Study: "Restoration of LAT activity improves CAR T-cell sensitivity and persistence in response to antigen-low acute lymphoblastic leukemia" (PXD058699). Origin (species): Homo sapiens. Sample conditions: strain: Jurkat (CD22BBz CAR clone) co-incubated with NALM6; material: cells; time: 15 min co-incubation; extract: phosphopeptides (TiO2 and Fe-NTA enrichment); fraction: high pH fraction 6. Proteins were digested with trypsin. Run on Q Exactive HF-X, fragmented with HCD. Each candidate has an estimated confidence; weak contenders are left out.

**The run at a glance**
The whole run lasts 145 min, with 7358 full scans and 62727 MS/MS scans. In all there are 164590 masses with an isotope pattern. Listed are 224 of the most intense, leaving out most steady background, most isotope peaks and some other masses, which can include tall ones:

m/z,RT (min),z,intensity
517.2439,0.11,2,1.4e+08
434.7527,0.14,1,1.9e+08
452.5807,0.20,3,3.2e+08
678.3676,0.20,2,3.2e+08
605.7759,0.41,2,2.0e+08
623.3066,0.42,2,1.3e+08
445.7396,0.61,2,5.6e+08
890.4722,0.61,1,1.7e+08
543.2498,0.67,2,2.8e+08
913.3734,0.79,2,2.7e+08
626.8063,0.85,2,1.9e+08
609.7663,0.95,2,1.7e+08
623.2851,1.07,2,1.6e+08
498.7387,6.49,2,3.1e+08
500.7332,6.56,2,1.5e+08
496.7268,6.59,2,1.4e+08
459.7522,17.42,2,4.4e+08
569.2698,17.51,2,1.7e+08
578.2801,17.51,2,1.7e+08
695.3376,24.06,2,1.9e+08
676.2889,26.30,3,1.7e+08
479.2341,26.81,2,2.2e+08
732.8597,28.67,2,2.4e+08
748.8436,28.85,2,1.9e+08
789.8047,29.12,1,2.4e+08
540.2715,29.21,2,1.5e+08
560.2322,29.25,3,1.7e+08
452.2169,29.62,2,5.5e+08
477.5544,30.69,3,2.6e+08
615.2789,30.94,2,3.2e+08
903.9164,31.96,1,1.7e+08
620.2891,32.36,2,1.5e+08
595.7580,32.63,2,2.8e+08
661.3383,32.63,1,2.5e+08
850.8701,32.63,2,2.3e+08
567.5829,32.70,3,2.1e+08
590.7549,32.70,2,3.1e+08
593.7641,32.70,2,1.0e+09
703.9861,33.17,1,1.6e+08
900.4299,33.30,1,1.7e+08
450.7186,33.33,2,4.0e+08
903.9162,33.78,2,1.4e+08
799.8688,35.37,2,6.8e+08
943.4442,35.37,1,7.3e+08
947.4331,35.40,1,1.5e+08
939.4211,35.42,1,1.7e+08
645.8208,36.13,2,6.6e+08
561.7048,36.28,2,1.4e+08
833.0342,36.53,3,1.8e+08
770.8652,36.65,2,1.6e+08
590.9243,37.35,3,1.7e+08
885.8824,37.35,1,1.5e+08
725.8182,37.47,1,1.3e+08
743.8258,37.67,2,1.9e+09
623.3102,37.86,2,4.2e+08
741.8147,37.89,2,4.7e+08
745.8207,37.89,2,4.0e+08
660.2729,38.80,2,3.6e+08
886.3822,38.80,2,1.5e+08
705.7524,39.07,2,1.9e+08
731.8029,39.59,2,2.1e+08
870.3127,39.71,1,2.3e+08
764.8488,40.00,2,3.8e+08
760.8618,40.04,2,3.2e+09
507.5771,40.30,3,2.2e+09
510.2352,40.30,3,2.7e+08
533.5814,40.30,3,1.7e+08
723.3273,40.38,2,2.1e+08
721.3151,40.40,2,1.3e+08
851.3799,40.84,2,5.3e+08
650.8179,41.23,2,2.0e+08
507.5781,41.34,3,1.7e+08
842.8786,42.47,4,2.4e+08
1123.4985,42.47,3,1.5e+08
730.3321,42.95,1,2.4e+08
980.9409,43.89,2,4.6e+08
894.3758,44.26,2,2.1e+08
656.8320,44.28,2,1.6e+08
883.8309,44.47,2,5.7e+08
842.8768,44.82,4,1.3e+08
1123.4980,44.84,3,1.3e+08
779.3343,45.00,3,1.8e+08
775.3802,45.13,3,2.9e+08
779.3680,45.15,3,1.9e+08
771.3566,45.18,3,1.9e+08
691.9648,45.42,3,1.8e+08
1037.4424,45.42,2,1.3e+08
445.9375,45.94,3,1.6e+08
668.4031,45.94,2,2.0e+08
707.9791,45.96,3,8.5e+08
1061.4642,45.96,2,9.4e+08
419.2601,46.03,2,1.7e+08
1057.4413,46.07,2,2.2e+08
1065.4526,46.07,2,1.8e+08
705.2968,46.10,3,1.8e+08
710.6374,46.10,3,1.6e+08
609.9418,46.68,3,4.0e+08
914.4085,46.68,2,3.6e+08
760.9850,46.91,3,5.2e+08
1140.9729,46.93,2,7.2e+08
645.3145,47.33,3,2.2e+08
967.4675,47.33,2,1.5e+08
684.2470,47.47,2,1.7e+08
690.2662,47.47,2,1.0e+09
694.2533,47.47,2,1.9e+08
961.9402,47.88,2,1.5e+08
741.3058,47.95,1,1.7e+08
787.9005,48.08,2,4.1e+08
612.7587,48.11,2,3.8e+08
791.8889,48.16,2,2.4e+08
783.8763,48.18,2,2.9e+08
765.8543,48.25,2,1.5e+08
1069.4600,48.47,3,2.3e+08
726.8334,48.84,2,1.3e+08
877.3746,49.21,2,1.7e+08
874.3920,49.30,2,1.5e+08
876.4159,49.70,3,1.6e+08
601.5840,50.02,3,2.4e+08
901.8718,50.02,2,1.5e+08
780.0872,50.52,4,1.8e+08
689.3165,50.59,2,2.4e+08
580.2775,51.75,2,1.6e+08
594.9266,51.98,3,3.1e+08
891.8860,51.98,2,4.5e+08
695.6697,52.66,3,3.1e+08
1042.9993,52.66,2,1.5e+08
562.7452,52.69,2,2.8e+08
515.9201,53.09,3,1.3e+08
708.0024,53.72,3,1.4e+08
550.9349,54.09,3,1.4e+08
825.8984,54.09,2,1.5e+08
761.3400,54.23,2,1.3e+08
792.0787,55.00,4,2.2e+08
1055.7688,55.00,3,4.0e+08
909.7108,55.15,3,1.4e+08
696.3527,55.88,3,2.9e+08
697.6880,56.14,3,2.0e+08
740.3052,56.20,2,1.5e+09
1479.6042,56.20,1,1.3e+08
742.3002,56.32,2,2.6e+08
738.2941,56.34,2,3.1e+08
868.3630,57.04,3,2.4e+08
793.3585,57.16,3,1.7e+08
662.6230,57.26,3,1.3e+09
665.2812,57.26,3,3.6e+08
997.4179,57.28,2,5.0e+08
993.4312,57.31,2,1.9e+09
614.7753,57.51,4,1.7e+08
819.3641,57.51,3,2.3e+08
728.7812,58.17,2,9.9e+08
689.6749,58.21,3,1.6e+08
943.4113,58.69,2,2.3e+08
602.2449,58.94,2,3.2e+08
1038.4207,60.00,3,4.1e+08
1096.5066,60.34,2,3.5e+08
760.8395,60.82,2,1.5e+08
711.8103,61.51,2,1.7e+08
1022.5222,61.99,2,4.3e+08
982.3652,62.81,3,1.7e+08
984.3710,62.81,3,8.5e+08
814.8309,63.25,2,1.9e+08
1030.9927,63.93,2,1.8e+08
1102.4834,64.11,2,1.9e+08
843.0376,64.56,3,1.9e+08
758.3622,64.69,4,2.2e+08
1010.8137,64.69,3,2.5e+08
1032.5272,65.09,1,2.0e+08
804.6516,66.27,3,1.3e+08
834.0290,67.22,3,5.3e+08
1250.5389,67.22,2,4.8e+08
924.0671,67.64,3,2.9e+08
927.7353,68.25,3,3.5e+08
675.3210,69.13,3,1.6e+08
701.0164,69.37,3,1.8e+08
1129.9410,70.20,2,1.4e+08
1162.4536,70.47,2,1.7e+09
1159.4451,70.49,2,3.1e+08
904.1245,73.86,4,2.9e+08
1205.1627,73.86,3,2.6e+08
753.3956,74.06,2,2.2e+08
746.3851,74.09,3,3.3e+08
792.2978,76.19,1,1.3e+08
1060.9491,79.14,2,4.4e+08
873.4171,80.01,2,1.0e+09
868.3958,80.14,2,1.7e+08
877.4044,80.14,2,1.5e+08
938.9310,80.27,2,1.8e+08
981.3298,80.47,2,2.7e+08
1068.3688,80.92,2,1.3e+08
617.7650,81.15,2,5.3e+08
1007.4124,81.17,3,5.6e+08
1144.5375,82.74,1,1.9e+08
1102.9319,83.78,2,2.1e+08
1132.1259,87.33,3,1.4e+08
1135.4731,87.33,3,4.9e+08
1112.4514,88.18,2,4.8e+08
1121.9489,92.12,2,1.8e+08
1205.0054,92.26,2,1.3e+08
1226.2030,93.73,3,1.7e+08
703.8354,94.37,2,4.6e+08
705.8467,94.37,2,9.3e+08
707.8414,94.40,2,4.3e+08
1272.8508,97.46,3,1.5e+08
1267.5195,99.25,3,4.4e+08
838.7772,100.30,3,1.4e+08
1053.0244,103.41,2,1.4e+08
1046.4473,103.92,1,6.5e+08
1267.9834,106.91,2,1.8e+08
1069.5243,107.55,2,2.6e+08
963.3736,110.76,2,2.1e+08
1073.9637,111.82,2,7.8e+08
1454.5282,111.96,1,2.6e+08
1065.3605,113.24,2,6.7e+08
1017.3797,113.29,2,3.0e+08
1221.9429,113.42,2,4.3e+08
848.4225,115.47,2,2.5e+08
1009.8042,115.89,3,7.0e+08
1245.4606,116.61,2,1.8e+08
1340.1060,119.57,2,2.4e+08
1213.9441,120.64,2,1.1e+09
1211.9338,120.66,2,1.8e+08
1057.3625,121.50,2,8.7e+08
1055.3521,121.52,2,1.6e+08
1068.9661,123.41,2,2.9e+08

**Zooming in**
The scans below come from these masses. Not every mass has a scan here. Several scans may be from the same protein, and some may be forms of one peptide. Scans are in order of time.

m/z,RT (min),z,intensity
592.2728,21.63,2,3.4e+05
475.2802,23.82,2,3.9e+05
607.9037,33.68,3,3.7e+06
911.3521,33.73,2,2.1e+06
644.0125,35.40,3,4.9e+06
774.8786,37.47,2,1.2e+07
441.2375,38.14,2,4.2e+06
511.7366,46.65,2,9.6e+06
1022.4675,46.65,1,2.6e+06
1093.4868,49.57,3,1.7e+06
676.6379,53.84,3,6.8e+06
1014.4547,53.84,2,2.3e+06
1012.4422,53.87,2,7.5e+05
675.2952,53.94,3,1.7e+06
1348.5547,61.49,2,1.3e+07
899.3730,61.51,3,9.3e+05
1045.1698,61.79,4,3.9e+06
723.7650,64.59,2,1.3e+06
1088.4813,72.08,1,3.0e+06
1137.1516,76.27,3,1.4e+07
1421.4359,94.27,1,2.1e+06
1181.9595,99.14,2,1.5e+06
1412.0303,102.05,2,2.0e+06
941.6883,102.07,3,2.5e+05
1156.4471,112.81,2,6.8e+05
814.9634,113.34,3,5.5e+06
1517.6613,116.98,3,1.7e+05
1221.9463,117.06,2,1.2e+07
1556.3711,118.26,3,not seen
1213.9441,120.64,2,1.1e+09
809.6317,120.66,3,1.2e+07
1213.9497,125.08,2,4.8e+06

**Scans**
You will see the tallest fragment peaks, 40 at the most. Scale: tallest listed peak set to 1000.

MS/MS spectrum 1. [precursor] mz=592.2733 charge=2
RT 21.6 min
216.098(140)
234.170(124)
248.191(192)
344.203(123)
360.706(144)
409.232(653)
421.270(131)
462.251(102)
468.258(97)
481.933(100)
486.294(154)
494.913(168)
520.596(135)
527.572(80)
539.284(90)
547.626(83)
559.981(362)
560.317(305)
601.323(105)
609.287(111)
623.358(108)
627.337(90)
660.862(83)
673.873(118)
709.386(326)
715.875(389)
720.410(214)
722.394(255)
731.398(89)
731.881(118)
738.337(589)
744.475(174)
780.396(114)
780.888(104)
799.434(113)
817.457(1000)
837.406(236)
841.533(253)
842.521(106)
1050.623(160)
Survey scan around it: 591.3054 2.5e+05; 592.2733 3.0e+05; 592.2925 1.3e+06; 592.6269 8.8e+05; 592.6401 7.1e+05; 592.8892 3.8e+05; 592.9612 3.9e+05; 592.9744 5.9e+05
Peptide call: WNQDTMEQK[Label:2H(4)]
Match probability: 0.35
Also possible: anything else 0.65
Annotation: 539.28 y4; 738.34 y6-NH3

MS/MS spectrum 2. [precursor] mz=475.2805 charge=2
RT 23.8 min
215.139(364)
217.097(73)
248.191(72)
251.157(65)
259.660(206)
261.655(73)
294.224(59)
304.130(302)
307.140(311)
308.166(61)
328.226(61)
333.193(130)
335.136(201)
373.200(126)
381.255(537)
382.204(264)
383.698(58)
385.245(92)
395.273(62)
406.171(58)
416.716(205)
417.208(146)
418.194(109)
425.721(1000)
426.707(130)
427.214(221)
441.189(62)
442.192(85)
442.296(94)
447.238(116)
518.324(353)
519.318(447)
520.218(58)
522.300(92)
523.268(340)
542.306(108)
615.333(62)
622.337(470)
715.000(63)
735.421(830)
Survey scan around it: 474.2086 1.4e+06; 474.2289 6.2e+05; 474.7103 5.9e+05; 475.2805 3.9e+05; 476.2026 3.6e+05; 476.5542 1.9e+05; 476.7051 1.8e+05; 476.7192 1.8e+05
Peptide call: TLLVNNNR[Label:13C(6)]
Match probability: 0.50
Also possible: anything else 0.50
Annotation: 523.27 y4; 622.34 y5; 735.42 y6; 215.14 b2; 328.23 b3

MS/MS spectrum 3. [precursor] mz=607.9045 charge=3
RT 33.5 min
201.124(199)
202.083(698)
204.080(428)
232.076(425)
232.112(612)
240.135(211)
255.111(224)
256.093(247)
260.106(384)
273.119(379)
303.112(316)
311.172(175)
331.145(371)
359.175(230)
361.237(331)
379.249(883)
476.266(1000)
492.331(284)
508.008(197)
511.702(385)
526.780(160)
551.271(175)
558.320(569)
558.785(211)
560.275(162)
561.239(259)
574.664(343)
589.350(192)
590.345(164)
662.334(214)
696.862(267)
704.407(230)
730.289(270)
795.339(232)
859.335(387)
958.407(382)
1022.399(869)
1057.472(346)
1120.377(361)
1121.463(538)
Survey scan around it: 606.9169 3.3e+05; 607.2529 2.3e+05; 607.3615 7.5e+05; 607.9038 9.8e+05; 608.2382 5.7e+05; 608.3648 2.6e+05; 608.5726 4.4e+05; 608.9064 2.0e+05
Peptide call: NSAAC[Carbamidomethyl]VVYEDM[Oxidation]S[Phospho]HSR
Match probability: 0.55
Also possible: NSAAC[Carbamidomethyl]VVYEDM[Oxidation]SHS[Phospho]R 0.35
The site of the modification is ambiguous.
Annotation, assuming the first: 1120.38 y8; 202.08 b2; 273.12 b3; 730.29 y6-H3PO4; 859.34 y7-H3PO4; 1022.40 y8-H3PO4; 511.70 y8-H3PO4++; 1121.46 y9-H3PO4; 561.24 y9-H3PO4++; 255.11 b3-H2O; 256.09 b3-NH3; 303.11 internal-AAC[Carbamidomethyl]; 331.15 internal-AC[Carbamidomethyl]V; 359.18 internal-C[Carbamidomethyl]VV

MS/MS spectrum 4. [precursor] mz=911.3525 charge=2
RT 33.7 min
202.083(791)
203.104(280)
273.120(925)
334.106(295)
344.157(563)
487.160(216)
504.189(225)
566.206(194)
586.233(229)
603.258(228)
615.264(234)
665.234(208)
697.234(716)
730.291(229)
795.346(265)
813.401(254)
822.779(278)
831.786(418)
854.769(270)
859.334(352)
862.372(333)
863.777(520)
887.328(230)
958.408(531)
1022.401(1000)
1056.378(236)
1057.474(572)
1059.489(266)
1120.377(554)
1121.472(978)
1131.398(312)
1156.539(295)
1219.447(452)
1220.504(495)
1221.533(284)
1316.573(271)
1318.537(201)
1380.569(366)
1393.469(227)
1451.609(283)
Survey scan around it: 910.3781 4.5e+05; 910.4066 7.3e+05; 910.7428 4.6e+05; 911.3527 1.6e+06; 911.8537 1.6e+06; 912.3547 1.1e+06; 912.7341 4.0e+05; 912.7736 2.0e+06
Peptide call: NSAAC[Carbamidomethyl]VVYEDM[Oxidation]SHS[Phospho]R
Match probability: 0.75
Also possible: NSAAC[Carbamidomethyl]VVYEDM[Oxidation]S[Phospho]HSR 0.25
The site of the modification is ambiguous.
Annotation, assuming the first: 566.21 y4; 1120.38 y8; 1219.45 y9; 202.08 b2; 273.12 b3; 344.16 b4; 504.19 b5; 603.26 b6; 615.26 y5-H3PO4; 730.29 y6-H3PO4; 859.33 y7-H3PO4; 1022.40 y8-H3PO4; 1056.38 y8-CH4SO; 1121.47 y9-H3PO4; 1380.57 y11-H3PO4; 1451.61 y12-H3PO4; 487.16 b5-NH3; 586.23 b6-NH3; 862.37 prec-H3PO4++

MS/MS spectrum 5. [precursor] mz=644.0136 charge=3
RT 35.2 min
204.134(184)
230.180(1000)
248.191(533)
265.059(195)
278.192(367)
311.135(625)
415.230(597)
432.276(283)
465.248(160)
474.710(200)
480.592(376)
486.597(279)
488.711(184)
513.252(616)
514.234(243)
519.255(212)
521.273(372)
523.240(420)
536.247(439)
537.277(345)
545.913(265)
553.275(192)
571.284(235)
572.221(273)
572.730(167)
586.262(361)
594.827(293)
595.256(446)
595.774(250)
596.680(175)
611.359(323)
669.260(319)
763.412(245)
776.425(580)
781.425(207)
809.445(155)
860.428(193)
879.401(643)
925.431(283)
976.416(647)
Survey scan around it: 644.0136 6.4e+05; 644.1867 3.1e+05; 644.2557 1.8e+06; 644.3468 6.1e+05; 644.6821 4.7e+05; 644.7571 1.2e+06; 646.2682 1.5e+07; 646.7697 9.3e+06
Peptide call: SGPK[Label:2H(4)]PFSAPK[Label:2H(4)]PQTS[Phospho]PSPK[Label:2H(4)]
Match probability: 0.50
Also possible: anything else 0.50
Annotation: 248.19 y2; 432.28 y4; 925.43 y8; 776.43 b8; 230.18 y2-H2O; 611.36 prec-H3PO4+++

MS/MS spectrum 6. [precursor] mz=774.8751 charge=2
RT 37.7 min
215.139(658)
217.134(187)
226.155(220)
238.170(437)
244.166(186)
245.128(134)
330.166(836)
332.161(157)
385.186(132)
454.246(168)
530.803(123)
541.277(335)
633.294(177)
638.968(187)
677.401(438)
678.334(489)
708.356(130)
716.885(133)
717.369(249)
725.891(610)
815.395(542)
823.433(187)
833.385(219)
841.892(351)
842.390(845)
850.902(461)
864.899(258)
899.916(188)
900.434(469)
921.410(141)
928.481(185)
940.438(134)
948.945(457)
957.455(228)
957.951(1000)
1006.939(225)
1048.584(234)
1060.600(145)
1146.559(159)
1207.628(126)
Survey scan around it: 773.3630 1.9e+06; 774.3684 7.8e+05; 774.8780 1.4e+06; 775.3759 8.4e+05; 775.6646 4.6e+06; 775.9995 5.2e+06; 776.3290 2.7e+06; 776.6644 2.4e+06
Peptide call: PFSAPKPQTSPS[Phospho]PK
Match probability: 0.40
Also possible: PFSAPKPQTS[Phospho]PSPK 0.30; PFSAPKPQT[Phospho]SPSPK 0.10; anything else 0.20
The site of the modification is ambiguous.
Annotation, assuming the first: 244.17 y2; 921.41 y8; 1146.56 y10; 245.13 b2; 332.16 b3; 226.16 y2-H2O; 823.43 y8-H3PO4; 1048.58 y10-H3PO4; 385.19 b4-H2O; 217.13 a2; 725.89 prec-H3PO4++

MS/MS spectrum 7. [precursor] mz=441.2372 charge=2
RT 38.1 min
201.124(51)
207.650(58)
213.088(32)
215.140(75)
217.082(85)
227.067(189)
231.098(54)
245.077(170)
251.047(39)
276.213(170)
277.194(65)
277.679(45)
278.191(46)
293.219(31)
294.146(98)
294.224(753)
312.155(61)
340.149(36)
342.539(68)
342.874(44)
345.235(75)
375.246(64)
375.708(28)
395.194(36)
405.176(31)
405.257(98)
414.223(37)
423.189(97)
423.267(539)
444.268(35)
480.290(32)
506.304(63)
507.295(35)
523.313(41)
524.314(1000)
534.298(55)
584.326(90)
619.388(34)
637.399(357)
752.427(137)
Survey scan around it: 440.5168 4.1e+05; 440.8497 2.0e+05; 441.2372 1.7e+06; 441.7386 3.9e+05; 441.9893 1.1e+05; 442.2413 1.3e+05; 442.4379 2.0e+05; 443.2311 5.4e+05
Peptide call: EDLTEIR[Label:13C(6)]
Match probability: 0.99
Also possible: n/a
Annotation: 294.22 y2; 423.27 y3; 524.31 y4; 637.40 y5; 752.43 y6; 245.08 b2; 276.21 y2-H2O; 277.19 y2-NH3; 405.26 y3-H2O; 506.30 y4-H2O; 619.39 y5-H2O; 227.07 b2-H2O; 340.15 b3-H2O; 217.08 a2; 213.09 internal-TE-H2O; 215.14 internal-LT; 231.10 internal-TE

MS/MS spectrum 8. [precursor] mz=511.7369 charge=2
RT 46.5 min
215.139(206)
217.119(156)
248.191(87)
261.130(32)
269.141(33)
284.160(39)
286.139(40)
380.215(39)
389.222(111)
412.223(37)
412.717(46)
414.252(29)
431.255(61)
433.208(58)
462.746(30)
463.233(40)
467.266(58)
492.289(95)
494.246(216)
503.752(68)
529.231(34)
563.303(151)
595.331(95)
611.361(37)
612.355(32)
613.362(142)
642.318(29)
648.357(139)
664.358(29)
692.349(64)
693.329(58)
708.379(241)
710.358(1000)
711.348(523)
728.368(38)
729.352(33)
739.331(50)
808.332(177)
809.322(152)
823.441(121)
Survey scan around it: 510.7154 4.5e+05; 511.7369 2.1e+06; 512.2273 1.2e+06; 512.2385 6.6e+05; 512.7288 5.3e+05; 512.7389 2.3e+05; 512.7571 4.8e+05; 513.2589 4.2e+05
Peptide call: TIDR[Label:13C(6)]FS[Phospho]PT
Match probability: 0.99
Also possible: n/a
Annotation: 217.12 y2; 808.33 y6; 215.14 b2; 492.29 b4; 286.14 y3-H3PO4; 433.21 y4-H3PO4; 595.33 y5-H3PO4; 710.36 y6-H3PO4; 823.44 y7-H3PO4; 412.22 y7-H3PO4++; 708.38 b6-H3PO4; 462.75 prec-H3PO4++

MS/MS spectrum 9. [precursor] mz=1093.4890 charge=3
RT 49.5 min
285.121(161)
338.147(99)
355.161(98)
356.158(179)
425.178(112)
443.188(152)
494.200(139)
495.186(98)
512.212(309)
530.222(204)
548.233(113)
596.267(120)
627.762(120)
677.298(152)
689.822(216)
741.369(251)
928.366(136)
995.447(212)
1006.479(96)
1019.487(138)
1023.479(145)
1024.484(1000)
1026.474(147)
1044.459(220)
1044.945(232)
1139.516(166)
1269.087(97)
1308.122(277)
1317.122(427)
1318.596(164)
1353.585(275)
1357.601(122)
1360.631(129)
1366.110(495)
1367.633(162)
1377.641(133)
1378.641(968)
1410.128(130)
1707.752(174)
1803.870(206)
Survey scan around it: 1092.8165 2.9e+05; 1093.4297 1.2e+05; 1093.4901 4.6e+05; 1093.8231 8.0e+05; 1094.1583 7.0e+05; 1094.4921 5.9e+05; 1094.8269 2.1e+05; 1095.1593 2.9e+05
Peptide call: AGSSASSPPSASSS[Phospho]PHPSAAVPAADPADSASGSSNK[Label:2H(4)]
Match probability: 0.30
Also possible: AGSSASSPPSAS[Phospho]SSPHPSAAVPAADPADSASGSSNK[Label:2H(4)] 0.10; AGSSASSPPS[Phospho]ASSSPHPSAAVPAADPADSASGSSNK[Label:2H(4)] 0.10; AGSSASSPPSASS[Phospho]SPHPSAAVPAADPADSASGSSNK[Label:2H(4)] 0.10; anything else 0.40
The site of the modification is ambiguous.
Annotation, assuming the first: 741.37 y8; 1024.48 y11; 1139.52 y12; 1378.64 y15; 689.82 y15++; 1803.87 y20; 1019.49 y22++; 1366.11 y29++; 548.23 b7; 1006.48 y11-H2O; 1360.63 y15-H2O; 1317.12 y29-H3PO4++; 1357.60 y29-NH3++; 285.12 b4-H2O; 356.16 b5-H2O; 443.19 b6-H2O; 530.22 b7-H2O; 355.16 internal-PAAD

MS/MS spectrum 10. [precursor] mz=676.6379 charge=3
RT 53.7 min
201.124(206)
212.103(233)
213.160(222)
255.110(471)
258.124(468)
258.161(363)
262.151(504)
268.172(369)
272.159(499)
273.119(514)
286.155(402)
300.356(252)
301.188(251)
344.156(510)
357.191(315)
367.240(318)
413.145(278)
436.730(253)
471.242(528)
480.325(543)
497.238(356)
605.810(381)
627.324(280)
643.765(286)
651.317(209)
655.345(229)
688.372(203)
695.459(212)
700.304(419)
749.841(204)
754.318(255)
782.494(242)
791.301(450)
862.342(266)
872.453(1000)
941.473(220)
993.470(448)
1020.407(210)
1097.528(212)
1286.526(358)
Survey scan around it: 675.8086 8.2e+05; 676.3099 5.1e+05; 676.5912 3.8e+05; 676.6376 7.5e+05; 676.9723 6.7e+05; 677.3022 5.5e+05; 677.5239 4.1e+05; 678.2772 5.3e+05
Peptide call: GSQAWVLSC[Carbamidomethyl]S[Phospho]PSSQGQHK[Label:2H(4)]
Match probability: 0.90
Also possible: n/a
Annotation: 688.37 y6; 872.45 y8; 436.73 y8++; 1286.53 y11; 643.77 y11++; 700.30 y12++; 749.84 y13++; 273.12 b3; 344.16 b4; 941.47 y9-H3PO4; 471.24 y9-H3PO4++; 651.32 y12-H3PO4++; 255.11 b3-H2O; 357.19 internal-AWV

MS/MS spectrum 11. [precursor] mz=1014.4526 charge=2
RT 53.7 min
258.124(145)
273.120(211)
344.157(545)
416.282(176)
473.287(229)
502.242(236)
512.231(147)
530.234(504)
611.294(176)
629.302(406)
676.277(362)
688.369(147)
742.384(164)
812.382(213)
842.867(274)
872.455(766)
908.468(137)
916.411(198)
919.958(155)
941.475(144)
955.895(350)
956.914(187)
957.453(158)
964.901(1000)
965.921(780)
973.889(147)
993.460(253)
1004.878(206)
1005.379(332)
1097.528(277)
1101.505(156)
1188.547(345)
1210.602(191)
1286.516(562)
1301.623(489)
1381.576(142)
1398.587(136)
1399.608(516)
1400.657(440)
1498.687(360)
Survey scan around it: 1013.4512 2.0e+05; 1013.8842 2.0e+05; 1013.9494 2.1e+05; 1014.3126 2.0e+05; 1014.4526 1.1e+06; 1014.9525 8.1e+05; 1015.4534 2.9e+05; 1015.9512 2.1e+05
The same neutral mass as scan 10, in a different charge state and at about the same time. Recurring here: scan 10's b3, b4, y6, y8 and y11.
Peptide call: GSQAWVLSC[Carbamidomethyl]S[Phospho]PSSQGQHK[Label:2H(4)]
Match probability: 0.98
Also possible: n/a
Annotation: 688.37 y6; 872.46 y8; 1286.52 y11; 1399.61 y12; 1498.69 y13; 842.87 y14++; 273.12 b3; 344.16 b4; 530.23 b5; 629.30 b6; 742.38 b7; 941.48 y9-H3PO4; 1101.51 y10-H3PO4; 1188.55 y11-H3PO4; 1301.62 y12-H3PO4; 1381.58 y12-H2O; 512.23 b5-H2O; 611.29 b6-H2O; 812.38 b8-NH3; 502.24 a5; 258.12 internal-AW

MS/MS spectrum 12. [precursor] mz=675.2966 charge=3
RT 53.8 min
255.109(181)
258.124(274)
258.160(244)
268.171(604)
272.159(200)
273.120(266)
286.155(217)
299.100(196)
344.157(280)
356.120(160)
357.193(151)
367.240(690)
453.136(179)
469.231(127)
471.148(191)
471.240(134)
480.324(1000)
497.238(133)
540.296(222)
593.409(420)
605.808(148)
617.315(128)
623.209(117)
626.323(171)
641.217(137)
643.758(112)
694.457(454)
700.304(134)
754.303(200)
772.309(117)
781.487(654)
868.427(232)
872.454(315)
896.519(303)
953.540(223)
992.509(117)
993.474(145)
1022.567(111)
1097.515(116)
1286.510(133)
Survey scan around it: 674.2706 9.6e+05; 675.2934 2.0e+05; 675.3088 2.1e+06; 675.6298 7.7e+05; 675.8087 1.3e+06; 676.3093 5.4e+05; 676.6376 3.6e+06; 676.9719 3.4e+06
Relative to scan 11, this peptide measures about 4.02 Da lighter. The peaks in common include that scan's b3 and b4. Moved by the same mass: that scan's y8 to 868.43.
Peptide call: GSQAWVLSC[Carbamidomethyl]S[Phospho]PSSQGQHK
Match probability: 0.55
Also possible: anything else 0.45
Annotation: 868.43 y8; 273.12 b3; 344.16 b4; 469.23 y9-H3PO4++; 255.11 b3-H2O

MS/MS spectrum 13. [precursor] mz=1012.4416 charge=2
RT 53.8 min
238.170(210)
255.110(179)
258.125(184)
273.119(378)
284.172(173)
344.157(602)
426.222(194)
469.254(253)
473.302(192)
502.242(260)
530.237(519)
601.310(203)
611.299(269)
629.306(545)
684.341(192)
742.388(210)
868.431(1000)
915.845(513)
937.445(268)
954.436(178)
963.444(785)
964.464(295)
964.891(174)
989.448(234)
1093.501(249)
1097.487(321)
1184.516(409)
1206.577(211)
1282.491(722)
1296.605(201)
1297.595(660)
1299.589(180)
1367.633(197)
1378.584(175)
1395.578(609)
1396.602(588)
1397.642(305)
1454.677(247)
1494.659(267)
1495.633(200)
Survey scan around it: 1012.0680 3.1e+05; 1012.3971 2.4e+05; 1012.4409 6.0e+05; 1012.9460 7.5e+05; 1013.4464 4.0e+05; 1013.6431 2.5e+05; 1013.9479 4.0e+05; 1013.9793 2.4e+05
Compared with scan 11, this peptide measures about 4.02 Da lighter. Recurring here: that scan's b3, b4, b5, b6 and b7. Moved by the same mass: that scan's y6 to 684.34, y8 to 868.43, y11 to 1282.49, y12 to 1395.58, y13 to 1494.66.
Peptide call: GSQAWVLSC[Carbamidomethyl]S[Phospho]PSSQGQHK
Match probability: 0.98
Also possible: n/a
Annotation: 284.17 y2; 469.25 y4; 684.34 y6; 868.43 y8; 1282.49 y11; 1395.58 y12; 1494.66 y13; 273.12 b3; 344.16 b4; 530.24 b5; 629.31 b6; 742.39 b7; 989.45 b9; 937.45 y9-H3PO4; 1097.49 y10-H3PO4; 1184.52 y11-H3PO4; 1297.60 y12-H3PO4; 255.11 b3-H2O; 611.30 b6-H2O; 502.24 a5; 601.31 a6; 963.44 prec-H3PO4++; 258.13 internal-AW

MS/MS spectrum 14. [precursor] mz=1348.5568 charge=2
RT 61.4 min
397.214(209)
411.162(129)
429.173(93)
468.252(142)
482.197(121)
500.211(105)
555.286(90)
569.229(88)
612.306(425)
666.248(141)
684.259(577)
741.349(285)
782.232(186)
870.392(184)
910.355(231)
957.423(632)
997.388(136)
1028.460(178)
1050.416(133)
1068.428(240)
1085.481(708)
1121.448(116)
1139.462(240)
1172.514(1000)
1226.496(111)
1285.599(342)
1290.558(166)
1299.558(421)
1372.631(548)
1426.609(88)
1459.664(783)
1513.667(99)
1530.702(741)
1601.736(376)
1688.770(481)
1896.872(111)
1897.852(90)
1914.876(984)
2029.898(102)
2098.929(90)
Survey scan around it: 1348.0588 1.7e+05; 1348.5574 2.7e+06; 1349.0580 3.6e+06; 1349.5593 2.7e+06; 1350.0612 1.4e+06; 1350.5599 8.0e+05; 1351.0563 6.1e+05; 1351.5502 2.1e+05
Peptide call: GGAGGEAS[Phospho]DPESAASSLSGASEEGSASER[Label:13C(6)]
Match probability: 0.99
Also possible: n/a
Annotation: 397.21 y3; 468.25 y4; 555.29 y5; 612.31 y6; 741.35 y7; 870.39 y8; 957.42 y9; 1028.46 y10; 1085.48 y11; 1172.51 y12; 1285.60 y13; 1372.63 y14; 1459.66 y15; 1530.70 y16; 1601.74 y17; 1688.77 y18; 1914.88 y20; 2029.90 y21; 429.17 b6; 500.21 b7; 782.23 b9; 1897.85 y20-NH3; 2098.93 y22-H3PO4; 411.16 b6-H2O; 482.20 b7-H2O; 569.23 b8-H3PO4; 684.26 b9-H3PO4; 910.36 b11-H3PO4; 997.39 b12-H3PO4; 1068.43 b13-H3PO4; 1139.46 b14-H3PO4; 1226.50 b15-H3PO4; 1426.61 b17-H3PO4; 1299.56 prec-H3PO4++

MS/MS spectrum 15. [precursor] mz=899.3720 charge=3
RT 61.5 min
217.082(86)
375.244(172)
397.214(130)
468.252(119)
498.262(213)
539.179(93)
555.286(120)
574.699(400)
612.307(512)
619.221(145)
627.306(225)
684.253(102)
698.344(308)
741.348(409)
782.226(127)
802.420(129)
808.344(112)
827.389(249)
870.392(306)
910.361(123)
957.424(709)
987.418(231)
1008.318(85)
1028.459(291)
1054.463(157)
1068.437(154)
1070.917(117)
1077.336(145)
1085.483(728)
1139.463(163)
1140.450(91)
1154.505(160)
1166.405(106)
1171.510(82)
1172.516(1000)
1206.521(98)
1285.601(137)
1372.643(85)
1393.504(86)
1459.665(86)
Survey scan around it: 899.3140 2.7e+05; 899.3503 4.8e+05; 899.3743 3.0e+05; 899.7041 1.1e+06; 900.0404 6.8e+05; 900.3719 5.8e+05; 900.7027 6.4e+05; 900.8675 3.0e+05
Same neutral mass as scan 14, at another charge and at about the same time. The peaks in common include that scan's y8, y9, y10, y11, y12, y13, y14 and y15.
Peptide call: GGAGGEAS[Phospho]DPESAASSLSGASEEGSASER[Label:13C(6)]
Match probability: 0.95
Also possible: n/a
Annotation: 397.21 y3; 468.25 y4; 555.29 y5; 612.31 y6; 741.35 y7; 870.39 y8; 957.42 y9; 1028.46 y10; 1085.48 y11; 1172.52 y12; 1285.60 y13; 1372.64 y14; 1459.67 y15; 1166.41 b13; 1154.51 y12-H2O; 684.25 b9-H3PO4; 910.36 b11-H3PO4; 1139.46 b14-H3PO4; 1393.50 b16-H2O; 217.08 internal-ES

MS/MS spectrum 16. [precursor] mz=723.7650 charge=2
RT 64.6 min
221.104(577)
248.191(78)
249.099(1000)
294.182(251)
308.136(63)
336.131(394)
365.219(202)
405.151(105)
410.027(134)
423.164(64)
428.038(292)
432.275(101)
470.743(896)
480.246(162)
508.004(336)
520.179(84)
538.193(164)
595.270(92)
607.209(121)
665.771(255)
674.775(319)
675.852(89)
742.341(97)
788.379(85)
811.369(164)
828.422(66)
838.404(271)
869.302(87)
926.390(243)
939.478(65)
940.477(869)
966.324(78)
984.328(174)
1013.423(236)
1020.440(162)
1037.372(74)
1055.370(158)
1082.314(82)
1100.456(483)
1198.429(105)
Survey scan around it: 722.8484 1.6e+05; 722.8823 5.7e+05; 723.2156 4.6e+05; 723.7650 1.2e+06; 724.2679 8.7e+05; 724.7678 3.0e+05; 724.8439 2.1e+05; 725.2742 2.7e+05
Peptide call: [Gln->pyro-Glu]-QHSSDS[Phospho]FDDAFK
Match probability: 0.99
Also possible: n/a
Annotation: 294.18 y2; 365.22 y3; 480.25 y4; 595.27 y5; 742.34 y6; 1198.43 y10; 249.10 b2; 336.13 b3; 423.16 b4; 538.19 b5; 1082.31 b9; 811.37 y7-H3PO4; 926.39 y8-H3PO4; 1013.42 y9-H3PO4; 1100.46 y10-H3PO4; 405.15 b4-H2O; 520.18 b5-H2O; 607.21 b6-H3PO4; 869.30 b8-H3PO4; 984.33 b9-H3PO4; 1055.37 b10-H3PO4; 221.10 a2; 308.14 a3; 674.78 prec-H3PO4++

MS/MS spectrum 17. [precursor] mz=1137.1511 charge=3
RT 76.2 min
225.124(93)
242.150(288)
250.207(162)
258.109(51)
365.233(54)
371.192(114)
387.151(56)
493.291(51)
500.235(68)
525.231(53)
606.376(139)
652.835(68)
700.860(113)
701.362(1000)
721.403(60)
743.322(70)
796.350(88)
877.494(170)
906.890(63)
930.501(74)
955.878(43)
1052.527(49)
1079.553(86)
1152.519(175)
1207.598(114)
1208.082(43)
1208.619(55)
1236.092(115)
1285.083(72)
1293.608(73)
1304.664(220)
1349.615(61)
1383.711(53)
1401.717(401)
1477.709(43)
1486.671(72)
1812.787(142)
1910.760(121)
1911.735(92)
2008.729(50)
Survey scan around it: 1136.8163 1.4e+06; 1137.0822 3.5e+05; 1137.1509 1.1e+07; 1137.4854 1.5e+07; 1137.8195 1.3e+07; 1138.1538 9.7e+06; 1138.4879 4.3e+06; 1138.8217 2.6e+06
Peptide call: LQEEQDGGS[Phospho]S[Phospho]DEDR[Label:13C(6)]AGPAPPGASDGVDIQDVK[Label:2H(4)]
Match probability: 0.99
Also possible: n/a
Annotation: 250.21 y2; 365.23 y3; 493.29 y4; 606.38 y5; 721.40 y6; 877.49 y8; 1079.55 y10; 1304.66 y13; 652.84 y13++; 1401.72 y14; 701.36 y14++; 930.50 y19++; 1052.53 y21++; 242.15 b2; 371.19 b3; 500.24 b4; 743.32 b6; 2008.73 b18; 1383.71 y14-H2O; 1285.08 y26-H3PO4++; 225.12 b2-NH3; 1910.76 b18-H3PO4; 955.88 b18-H3PO4++; 258.11 internal-QE; 387.15 internal-QEE; 525.23 internal-PPGASD

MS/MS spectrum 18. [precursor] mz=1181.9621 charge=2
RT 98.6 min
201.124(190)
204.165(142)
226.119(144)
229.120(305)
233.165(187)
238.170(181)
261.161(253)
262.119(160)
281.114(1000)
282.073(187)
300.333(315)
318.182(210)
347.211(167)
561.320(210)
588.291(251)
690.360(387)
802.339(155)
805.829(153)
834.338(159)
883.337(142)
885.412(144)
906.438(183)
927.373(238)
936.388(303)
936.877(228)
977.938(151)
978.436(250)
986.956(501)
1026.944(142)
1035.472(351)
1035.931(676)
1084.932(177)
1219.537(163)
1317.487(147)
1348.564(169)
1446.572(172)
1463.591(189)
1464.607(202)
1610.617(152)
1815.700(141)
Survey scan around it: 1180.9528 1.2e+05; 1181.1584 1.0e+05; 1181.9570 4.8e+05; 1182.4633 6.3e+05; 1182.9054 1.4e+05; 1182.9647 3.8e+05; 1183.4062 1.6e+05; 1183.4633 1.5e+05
Peptide call: VEAK[Label:2H(4)]EESEES[Phospho]DEDM[Oxidation]GFGLFD
Match probability: 0.98
Also possible: n/a
Annotation: 281.11 y2; 802.34 y7; 229.12 b2; 561.32 b5; 690.36 b6; 906.44 b8; 1035.47 b9; 1317.49 b11; 1446.57 b12; 1219.54 b11-H3PO4; 1348.56 b12-H3PO4; 1463.59 b13-H3PO4; 1610.62 b14-H3PO4; 805.83 b14-H3PO4++; 834.34 b15-H3PO4++; 936.39 b17-H3PO4++; 201.12 a2; 204.17 internal-AK[Label:2H(4)]; 233.17 internal-LF-CO; 261.16 internal-LF; 262.12 internal-GFG; 318.18 internal-FGL

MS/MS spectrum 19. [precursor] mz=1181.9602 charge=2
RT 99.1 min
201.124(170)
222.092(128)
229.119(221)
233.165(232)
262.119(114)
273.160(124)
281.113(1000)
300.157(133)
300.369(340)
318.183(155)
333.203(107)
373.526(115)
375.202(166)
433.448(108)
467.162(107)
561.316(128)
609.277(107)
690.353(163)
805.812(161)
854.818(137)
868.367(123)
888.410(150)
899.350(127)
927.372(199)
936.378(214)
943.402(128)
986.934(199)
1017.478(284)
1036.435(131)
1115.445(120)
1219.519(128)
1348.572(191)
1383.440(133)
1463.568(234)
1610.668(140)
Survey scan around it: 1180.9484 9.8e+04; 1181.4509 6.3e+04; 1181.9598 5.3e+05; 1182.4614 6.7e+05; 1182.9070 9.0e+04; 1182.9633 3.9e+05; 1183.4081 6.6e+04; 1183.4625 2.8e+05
The same precursor as scan 18 and at about the same time. A modification may sit on another residue here, which would move the fragments between the two sites. Shared peaks include scan 18's b2, b5, b6 and y2.
Peptide call: VEAK[Label:2H(4)]EES[Phospho]EESDEDM[Oxidation]GFGLFD
Match probability: 0.95
Also possible: n/a
Annotation: 281.11 y2; 229.12 b2; 300.16 b3; 561.32 b5; 690.35 b6; 1115.45 b9; 854.82 b14++; 899.35 y8-H2O; 888.41 b8-H3PO4; 1017.48 b9-H3PO4; 1219.52 b11-H3PO4; 1348.57 b12-H3PO4; 1463.57 b13-H3PO4; 805.81 b14-H3PO4++; 936.38 b17-H3PO4++; 201.12 a2; 262.12 internal-GFG; 318.18 internal-FGL; 375.20 internal-GFGL; 467.16 internal-DM[Oxidation]GF

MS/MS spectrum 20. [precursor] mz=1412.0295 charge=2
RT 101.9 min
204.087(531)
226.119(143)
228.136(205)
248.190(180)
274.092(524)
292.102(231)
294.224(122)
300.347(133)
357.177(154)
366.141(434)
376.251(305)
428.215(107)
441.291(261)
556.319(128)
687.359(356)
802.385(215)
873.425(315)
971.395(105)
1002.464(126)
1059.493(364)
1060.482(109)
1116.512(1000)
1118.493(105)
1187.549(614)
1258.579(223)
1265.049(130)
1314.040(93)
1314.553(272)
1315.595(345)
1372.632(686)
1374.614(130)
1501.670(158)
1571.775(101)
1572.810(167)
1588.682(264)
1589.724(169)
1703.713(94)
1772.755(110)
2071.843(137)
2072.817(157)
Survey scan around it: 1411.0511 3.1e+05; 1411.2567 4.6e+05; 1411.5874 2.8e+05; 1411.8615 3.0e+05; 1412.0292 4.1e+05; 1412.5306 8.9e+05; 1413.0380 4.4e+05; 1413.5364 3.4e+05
Peptide call: VQEAQDS[Phospho]DS[Phospho]DSEGGAAGGEADMDFLR[Label:13C(6)]
Match probability: 0.95
Also possible: n/a
Annotation: 294.22 y2; 441.29 y3; 556.32 y4; 687.36 y5; 802.39 y6; 873.43 y7; 1002.46 y8; 1059.49 y9; 1116.51 y10; 1187.55 y11; 1258.58 y12; 1315.60 y13; 1372.63 y14; 1501.67 y15; 1703.71 y17; 228.14 b2; 357.18 b3; 428.22 b4; 1772.76 y18-H3PO4

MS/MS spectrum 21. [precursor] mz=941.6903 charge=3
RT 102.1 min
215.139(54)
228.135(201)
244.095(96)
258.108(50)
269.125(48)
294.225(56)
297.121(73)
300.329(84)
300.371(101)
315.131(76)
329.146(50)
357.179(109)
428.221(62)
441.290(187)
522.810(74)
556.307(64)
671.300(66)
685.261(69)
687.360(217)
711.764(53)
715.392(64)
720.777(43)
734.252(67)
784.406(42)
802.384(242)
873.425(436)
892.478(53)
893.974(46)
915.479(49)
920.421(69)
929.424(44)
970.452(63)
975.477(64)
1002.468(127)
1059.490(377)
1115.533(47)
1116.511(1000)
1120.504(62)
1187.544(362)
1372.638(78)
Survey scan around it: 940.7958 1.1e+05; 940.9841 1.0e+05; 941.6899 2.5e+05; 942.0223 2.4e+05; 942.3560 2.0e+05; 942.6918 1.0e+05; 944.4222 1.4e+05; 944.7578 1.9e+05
Peptide call: VQEAQDSDS[Phospho]DS[Phospho]EGGAAGGEADMDFLR[Label:13C(6)]
Match probability: 0.35
Also possible: VQEAQDS[Phospho]DS[Phospho]DSEGGAAGGEADMDFLR[Label:13C(6)] 0.30; VQEAQDS[Phospho]DSDS[Phospho]EGGAAGGEADMDFLR[Label:13C(6)] 0.30
The site of the modification is ambiguous.
Annotation, assuming the first: 294.23 y2; 441.29 y3; 687.36 y5; 802.38 y6; 873.43 y7; 1002.47 y8; 1059.49 y9; 1116.51 y10; 1187.54 y11; 1372.64 y14; 228.14 b2; 357.18 b3; 428.22 b4; 671.30 b6; 244.10 internal-QD; 258.11 internal-QE; 315.13 internal-AQD; 329.15 internal-QEA

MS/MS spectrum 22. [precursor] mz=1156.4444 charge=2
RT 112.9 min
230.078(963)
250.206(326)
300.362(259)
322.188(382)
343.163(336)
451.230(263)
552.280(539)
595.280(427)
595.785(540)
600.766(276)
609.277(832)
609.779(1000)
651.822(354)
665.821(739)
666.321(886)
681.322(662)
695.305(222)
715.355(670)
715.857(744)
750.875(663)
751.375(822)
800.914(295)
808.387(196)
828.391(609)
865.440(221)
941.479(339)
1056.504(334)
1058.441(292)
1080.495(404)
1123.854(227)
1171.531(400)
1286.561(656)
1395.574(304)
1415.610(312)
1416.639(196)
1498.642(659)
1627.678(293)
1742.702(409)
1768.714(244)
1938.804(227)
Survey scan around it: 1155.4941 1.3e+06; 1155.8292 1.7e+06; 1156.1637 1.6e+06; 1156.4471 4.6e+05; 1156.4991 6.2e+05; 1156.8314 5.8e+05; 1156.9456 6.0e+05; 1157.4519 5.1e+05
Peptide call: DNLEDET[Phospho]EDDDLFETEFR
Match probability: 0.99
Also possible: n/a
Annotation: 322.19 y2; 451.23 y3; 552.28 y4; 681.32 y5; 828.39 y6; 941.48 y7; 1056.50 y8; 1171.53 y9; 1286.56 y10; 1415.61 y11; 230.08 b2; 343.16 b3; 1498.64 y12-H3PO4; 1627.68 y13-H3PO4; 1742.70 y14-H3PO4

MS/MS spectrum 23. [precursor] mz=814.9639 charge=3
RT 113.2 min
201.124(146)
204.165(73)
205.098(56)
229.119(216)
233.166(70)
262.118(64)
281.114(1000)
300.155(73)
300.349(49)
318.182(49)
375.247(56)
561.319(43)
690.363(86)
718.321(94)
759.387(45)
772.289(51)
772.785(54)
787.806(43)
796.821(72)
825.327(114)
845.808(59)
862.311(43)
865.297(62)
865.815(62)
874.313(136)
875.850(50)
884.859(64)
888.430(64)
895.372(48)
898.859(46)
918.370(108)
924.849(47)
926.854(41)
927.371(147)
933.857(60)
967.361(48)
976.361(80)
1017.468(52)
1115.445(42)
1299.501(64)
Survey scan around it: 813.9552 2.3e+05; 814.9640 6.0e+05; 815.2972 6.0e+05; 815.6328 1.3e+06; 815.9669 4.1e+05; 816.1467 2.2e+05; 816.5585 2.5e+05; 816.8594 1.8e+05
Relative to scan 18, this peptide measures about 79.96 Da heavier. The peaks in common include scan 18's b2, b5, b6 and y2. Moved by the same mass: scan 18's b9 to 1115.45.
Peptide call: VEAK[Label:2H(4)]EES[Phospho]EES[Phospho]DEDM[Oxidation]GFGLFD
Match probability: 0.99
Also possible: n/a
Annotation: 281.11 y2; 229.12 b2; 300.16 b3; 561.32 b5; 690.36 b6; 1115.45 b9; 759.39 b7-H3PO4; 888.43 b8-H3PO4; 1017.47 b9-H3PO4; 1299.50 b11-H3PO4; 772.29 b13-H3PO4++; 845.81 b14-H3PO4++; 874.31 b15-H3PO4++; 976.36 b17-H3PO4++; 201.12 a2; 204.17 internal-AK[Label:2H(4)]; 205.10 internal-GF; 262.12 internal-GFG; 318.18 internal-FGL; 772.79 b13-H3PO4++ iso1

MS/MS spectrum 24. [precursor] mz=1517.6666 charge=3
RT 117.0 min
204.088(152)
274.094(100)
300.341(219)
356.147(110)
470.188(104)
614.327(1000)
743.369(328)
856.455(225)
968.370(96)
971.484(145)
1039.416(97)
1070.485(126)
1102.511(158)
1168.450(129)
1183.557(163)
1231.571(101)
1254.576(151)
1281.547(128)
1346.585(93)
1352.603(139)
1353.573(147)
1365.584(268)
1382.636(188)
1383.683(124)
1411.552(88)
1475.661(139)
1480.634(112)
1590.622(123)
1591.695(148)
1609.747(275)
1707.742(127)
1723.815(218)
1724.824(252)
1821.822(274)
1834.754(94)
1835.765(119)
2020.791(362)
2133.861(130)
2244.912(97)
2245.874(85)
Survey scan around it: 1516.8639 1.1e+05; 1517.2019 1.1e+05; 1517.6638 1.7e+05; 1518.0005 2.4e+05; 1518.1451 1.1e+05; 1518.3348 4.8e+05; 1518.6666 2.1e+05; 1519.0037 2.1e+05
Peptide call: SDAS[Phospho]REELAELAQQVNPEEIQLGEDEDEDEMDLEPNEVR
Match probability: 0.75
Also possible: S[Phospho]DASREELAELAQQVNPEEIQLGEDEDEDEMDLEPNEVR 0.25
The site of the modification is ambiguous.
Annotation, assuming the first: 614.33 y5; 743.37 y6; 856.46 y7; 971.48 y8; 1102.51 y9; 1231.57 y10; 1346.59 y11; 1475.66 y12; 1834.75 y15; 2020.79 y17; 2133.86 y18; 1365.58 y23++; 968.37 b8; 1039.42 b9; 1168.45 b10; 1281.55 b11; 1480.63 b13; 1707.74 b15; 1821.82 b16; 2244.91 y19-NH3; 1070.49 b10-H3PO4; 1183.56 b11-H3PO4; 1254.58 b12-H3PO4; 1382.64 b13-H3PO4; 1591.70 b14-NH3; 1723.82 b16-H3PO4; 356.15 internal-PEE; 470.19 internal-NPEE; 1724.82 b16-H3PO4 iso1; 1835.77 y15 iso1

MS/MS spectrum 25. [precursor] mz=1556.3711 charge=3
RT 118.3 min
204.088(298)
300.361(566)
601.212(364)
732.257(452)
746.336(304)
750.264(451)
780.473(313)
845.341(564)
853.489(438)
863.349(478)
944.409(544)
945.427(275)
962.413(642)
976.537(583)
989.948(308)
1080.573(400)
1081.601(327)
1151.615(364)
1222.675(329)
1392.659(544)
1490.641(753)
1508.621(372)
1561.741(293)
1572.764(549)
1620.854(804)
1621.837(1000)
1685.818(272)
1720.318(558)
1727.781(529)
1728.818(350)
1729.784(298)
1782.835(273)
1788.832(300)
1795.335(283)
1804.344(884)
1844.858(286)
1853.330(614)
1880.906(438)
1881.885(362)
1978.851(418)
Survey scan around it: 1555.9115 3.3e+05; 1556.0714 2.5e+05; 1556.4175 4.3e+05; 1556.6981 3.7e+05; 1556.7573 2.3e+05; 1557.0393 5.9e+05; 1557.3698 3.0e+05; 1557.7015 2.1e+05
Peptide call: SESGEEMLVPFQDTPVEVEQNTELPDYLPEDES[Phospho]PTK[Label:2H(4)]EQDK[Label:2H(4)]
Match probability: 0.60
Also possible: anything else 0.40
Annotation: 853.49 y7; 1490.64 y12; 1978.85 y16; 989.95 y16++; 1853.33 y31++; 750.26 b7; 863.35 b8; 962.41 b9; 1392.66 y12-H3PO4; 1880.91 y16-H3PO4; 1804.34 y31-H3PO4++; 1844.86 y31-NH3++; 601.21 b6-H2O; 732.26 b7-H2O; 845.34 b8-H2O; 944.41 b9-H2O; 1729.78 b16-NH3

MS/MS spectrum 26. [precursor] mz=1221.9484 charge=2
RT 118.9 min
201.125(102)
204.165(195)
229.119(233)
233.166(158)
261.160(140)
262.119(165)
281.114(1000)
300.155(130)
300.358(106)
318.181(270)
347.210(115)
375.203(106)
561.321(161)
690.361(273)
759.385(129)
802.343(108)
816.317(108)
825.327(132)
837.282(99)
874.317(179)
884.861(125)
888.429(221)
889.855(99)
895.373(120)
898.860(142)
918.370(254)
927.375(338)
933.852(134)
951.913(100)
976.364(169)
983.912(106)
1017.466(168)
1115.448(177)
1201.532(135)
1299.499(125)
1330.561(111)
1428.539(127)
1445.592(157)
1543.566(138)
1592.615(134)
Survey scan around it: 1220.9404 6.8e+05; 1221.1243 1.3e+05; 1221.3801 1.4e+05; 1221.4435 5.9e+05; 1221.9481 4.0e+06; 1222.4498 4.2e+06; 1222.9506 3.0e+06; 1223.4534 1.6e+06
The same neutral mass as scan 23, at another charge, but 6 min later. Shared peaks include that scan's b2, b3, b5, b6, b9 and y2.
Peptide call: VEAK[Label:2H(4)]EES[Phospho]EES[Phospho]DEDM[Oxidation]GFGLFD
Match probability: 0.99
Also possible: n/a
Annotation: 281.11 y2; 802.34 y7; 229.12 b2; 300.16 b3; 561.32 b5; 690.36 b6; 1115.45 b9; 759.39 b7-H3PO4; 888.43 b8-H3PO4; 1017.47 b9-H3PO4; 1299.50 b11-H3PO4; 1428.54 b12-H3PO4; 1543.57 b13-H3PO4; 874.32 b15-H3PO4++; 976.36 b17-H3PO4++; 201.13 a2; 204.17 internal-AK[Label:2H(4)]; 233.17 internal-LF-CO; 261.16 internal-LF; 262.12 internal-GFG; 318.18 internal-FGL; 375.20 internal-GFGL

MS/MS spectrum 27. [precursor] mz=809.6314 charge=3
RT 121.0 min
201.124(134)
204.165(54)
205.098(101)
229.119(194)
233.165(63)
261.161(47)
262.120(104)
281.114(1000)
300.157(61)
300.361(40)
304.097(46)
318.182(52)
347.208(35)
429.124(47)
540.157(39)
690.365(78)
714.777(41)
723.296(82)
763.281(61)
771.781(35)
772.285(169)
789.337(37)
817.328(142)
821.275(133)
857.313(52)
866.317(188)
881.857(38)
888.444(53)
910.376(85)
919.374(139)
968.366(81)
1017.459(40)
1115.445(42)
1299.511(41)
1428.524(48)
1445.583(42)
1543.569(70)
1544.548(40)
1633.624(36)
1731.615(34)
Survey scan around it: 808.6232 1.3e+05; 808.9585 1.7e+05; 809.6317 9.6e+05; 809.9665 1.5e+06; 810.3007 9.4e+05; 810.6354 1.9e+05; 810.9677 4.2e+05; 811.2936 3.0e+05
Compared with scan 23, this peptide measures about 16.00 Da lighter. The peaks in common include that scan's b2, b3, b6, b9 and y2.
Peptide call: VEAK[Label:2H(4)]EES[Phospho]EES[Phospho]DEDMGFGLFD
Match probability: 0.99
Also possible: n/a
Annotation: 281.11 y2; 229.12 b2; 300.16 b3; 690.37 b6; 1115.45 b9; 821.28 b13++; 714.78 b12-H3PO4++; 1543.57 b13-H3PO4; 772.29 b13-H3PO4++; 1731.62 b15-H3PO4; 866.32 b15-H3PO4++; 968.37 b17-H3PO4++; 201.12 a2; 204.17 internal-AK[Label:2H(4)]; 205.10 internal-GF; 233.17 internal-LF-CO; 261.16 internal-LF; 262.12 internal-GFG; 304.10 internal-DMG; 318.18 internal-FGL

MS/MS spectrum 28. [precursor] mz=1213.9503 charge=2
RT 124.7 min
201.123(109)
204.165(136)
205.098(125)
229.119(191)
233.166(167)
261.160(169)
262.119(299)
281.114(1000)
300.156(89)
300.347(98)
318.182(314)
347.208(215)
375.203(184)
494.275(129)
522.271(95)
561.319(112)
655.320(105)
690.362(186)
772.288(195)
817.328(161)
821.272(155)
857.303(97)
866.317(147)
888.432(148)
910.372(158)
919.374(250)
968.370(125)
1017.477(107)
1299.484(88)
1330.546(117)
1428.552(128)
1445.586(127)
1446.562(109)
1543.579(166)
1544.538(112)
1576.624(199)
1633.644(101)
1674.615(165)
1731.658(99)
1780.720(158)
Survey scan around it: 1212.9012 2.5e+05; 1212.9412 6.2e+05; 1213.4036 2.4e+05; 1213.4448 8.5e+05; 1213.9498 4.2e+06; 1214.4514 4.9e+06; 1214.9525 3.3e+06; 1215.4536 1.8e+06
Same neutral mass as scan 27, in a different charge state, but 4 min later. The peaks in common include that scan's b2, b3, b6, b13++ and y2.
Peptide call: VEAK[Label:2H(4)]EES[Phospho]EES[Phospho]DEDMGFGLFD
Match probability: 0.99
Also possible: n/a
Annotation: 281.11 y2; 229.12 b2; 300.16 b3; 561.32 b5; 690.36 b6; 821.27 b13++; 888.43 b8-H3PO4; 1017.48 b9-H3PO4; 1543.58 b13-H3PO4; 772.29 b13-H3PO4++; 1674.62 b14-H3PO4; 866.32 b15-H3PO4++; 968.37 b17-H3PO4++; 201.12 a2; 204.17 internal-AK[Label:2H(4)]; 205.10 internal-GF; 233.17 internal-LF-CO; 261.16 internal-LF; 262.12 internal-GFG; 318.18 internal-FGL; 375.20 internal-GFGL

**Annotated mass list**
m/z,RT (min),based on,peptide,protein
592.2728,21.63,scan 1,WNQDTMEQK[Label:2H(4)] (only a guess),"SF1 (or a close relative), if the peptide is right"
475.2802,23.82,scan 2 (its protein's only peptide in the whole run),TLLVNNNR[Label:13C(6)] (uncertain),"SNRPA1, if the peptide is right (rests on one peptide)"
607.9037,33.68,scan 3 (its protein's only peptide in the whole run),NSAAC[Carbamidomethyl]VVYEDM[Oxidation]S[Phospho]HSR (site uncertain),CD7 (rests on one peptide)
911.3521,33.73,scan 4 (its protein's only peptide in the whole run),NSAAC[Carbamidomethyl]VVYEDM[Oxidation]SHS[Phospho]R (site uncertain),CD7 (rests on one peptide)
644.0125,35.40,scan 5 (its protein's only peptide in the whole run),SGPK[Label:2H(4)]PFSAPK[Label:2H(4)]PQTS[Phospho]PSPK[Label:2H(4)] (uncertain),"CAP1, if the peptide is right (rests on one peptide)"
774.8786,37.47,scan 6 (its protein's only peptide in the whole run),PFSAPKPQTSPS[Phospho]PK (only a guess),"CAP1, if the peptide is right (rests on one peptide)"
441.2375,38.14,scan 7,EDLTEIR[Label:13C(6)],RPLP0P6 (or a close relative)
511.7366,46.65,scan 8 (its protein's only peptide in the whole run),TIDR[Label:13C(6)]FS[Phospho]PT,HIC1 (rests on one peptide)
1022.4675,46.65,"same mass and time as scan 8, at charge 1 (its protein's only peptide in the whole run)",TIDR[Label:13C(6)]FS[Phospho]PT,HIC1 (rests on one peptide)
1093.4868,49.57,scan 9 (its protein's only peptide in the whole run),AGSSASSPPSASSS[Phospho]PHPSAAVPAADPADSASGSSNK[Label:2H(4)] (only a guess),"TENT4B, if the peptide is right (rests on one peptide)"
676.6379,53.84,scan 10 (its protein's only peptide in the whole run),GSQAWVLSC[Carbamidomethyl]S[Phospho]PSSQGQHK[Label:2H(4)],RFWD3 (rests on one peptide)
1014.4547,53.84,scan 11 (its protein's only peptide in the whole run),GSQAWVLSC[Carbamidomethyl]S[Phospho]PSSQGQHK[Label:2H(4)],RFWD3 (rests on one peptide)
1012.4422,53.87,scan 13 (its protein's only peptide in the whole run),GSQAWVLSC[Carbamidomethyl]S[Phospho]PSSQGQHK,RFWD3 (rests on one peptide)
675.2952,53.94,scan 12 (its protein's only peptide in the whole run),GSQAWVLSC[Carbamidomethyl]S[Phospho]PSSQGQHK (uncertain),"RFWD3, if the peptide is right (rests on one peptide)"
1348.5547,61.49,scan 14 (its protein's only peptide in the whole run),GGAGGEAS[Phospho]DPESAASSLSGASEEGSASER[Label:13C(6)],CCDC106 (rests on one peptide)
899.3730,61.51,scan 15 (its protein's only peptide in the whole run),GGAGGEAS[Phospho]DPESAASSLSGASEEGSASER[Label:13C(6)],CCDC106 (rests on one peptide)
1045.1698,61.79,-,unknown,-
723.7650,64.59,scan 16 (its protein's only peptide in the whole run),[Gln->pyro-Glu]-QHSSDS[Phospho]FDDAFK,CMTR1 (rests on one peptide)
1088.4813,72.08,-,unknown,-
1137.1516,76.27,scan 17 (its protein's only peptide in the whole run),LQEEQDGGS[Phospho]S[Phospho]DEDR[Label:13C(6)]AGPAPPGASDGVDIQDVK[Label:2H(4)],DHX34 (rests on one peptide)
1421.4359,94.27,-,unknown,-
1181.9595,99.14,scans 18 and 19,VEAK[Label:2H(4)]EESEES[Phospho]DEDM[Oxidation]GFGLFD,RPLP0P6 (or a close relative)
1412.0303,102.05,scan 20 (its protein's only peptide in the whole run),VQEAQDS[Phospho]DS[Phospho]DSEGGAAGGEADMDFLR[Label:13C(6)],SIRT2 (rests on one peptide)
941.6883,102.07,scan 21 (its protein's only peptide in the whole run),VQEAQDSDS[Phospho]DS[Phospho]EGGAAGGEADMDFLR[Label:13C(6)] (site uncertain),SIRT2 (rests on one peptide)
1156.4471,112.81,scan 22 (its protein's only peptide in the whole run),DNLEDET[Phospho]EDDDLFETEFR,XRN1 (rests on one peptide)
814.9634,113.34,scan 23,VEAK[Label:2H(4)]EES[Phospho]EES[Phospho]DEDM[Oxidation]GFGLFD,RPLP0P6 (or a close relative)
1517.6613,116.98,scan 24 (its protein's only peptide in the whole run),SDAS[Phospho]REELAELAQQVNPEEIQLGEDEDEDEMDLEPNEVR (site uncertain),XAB2 (rests on one peptide)
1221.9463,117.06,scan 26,VEAK[Label:2H(4)]EES[Phospho]EES[Phospho]DEDM[Oxidation]GFGLFD,RPLP0P6 (or a close relative)
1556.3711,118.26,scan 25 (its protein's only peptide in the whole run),SESGEEMLVPFQDTPVEVEQNTELPDYLPEDES[Phospho]PTK[Label:2H(4)]EQDK[Label:2H(4)] (uncertain),"ARMC1, if the peptide is right (rests on one peptide)"
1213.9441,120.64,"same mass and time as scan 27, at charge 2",VEAK[Label:2H(4)]EES[Phospho]EES[Phospho]DEDMGFGLFD,RPLP0P6 (or a close relative)
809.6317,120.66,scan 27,VEAK[Label:2H(4)]EES[Phospho]EES[Phospho]DEDMGFGLFD,RPLP0P6 (or a close relative)
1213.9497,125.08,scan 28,VEAK[Label:2H(4)]EES[Phospho]EES[Phospho]DEDMGFGLFD,RPLP0P6 (or a close relative)

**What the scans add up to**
- Scans 7, 18, 19, 23, 26, 27 and 28: 2 peptides of Putative ribosomal protein uL10-like (RPLP0P6, Q8NHW5). These scans cover residues 93-99 and 298-317 of its 317 residues. Each could also come from a close relative.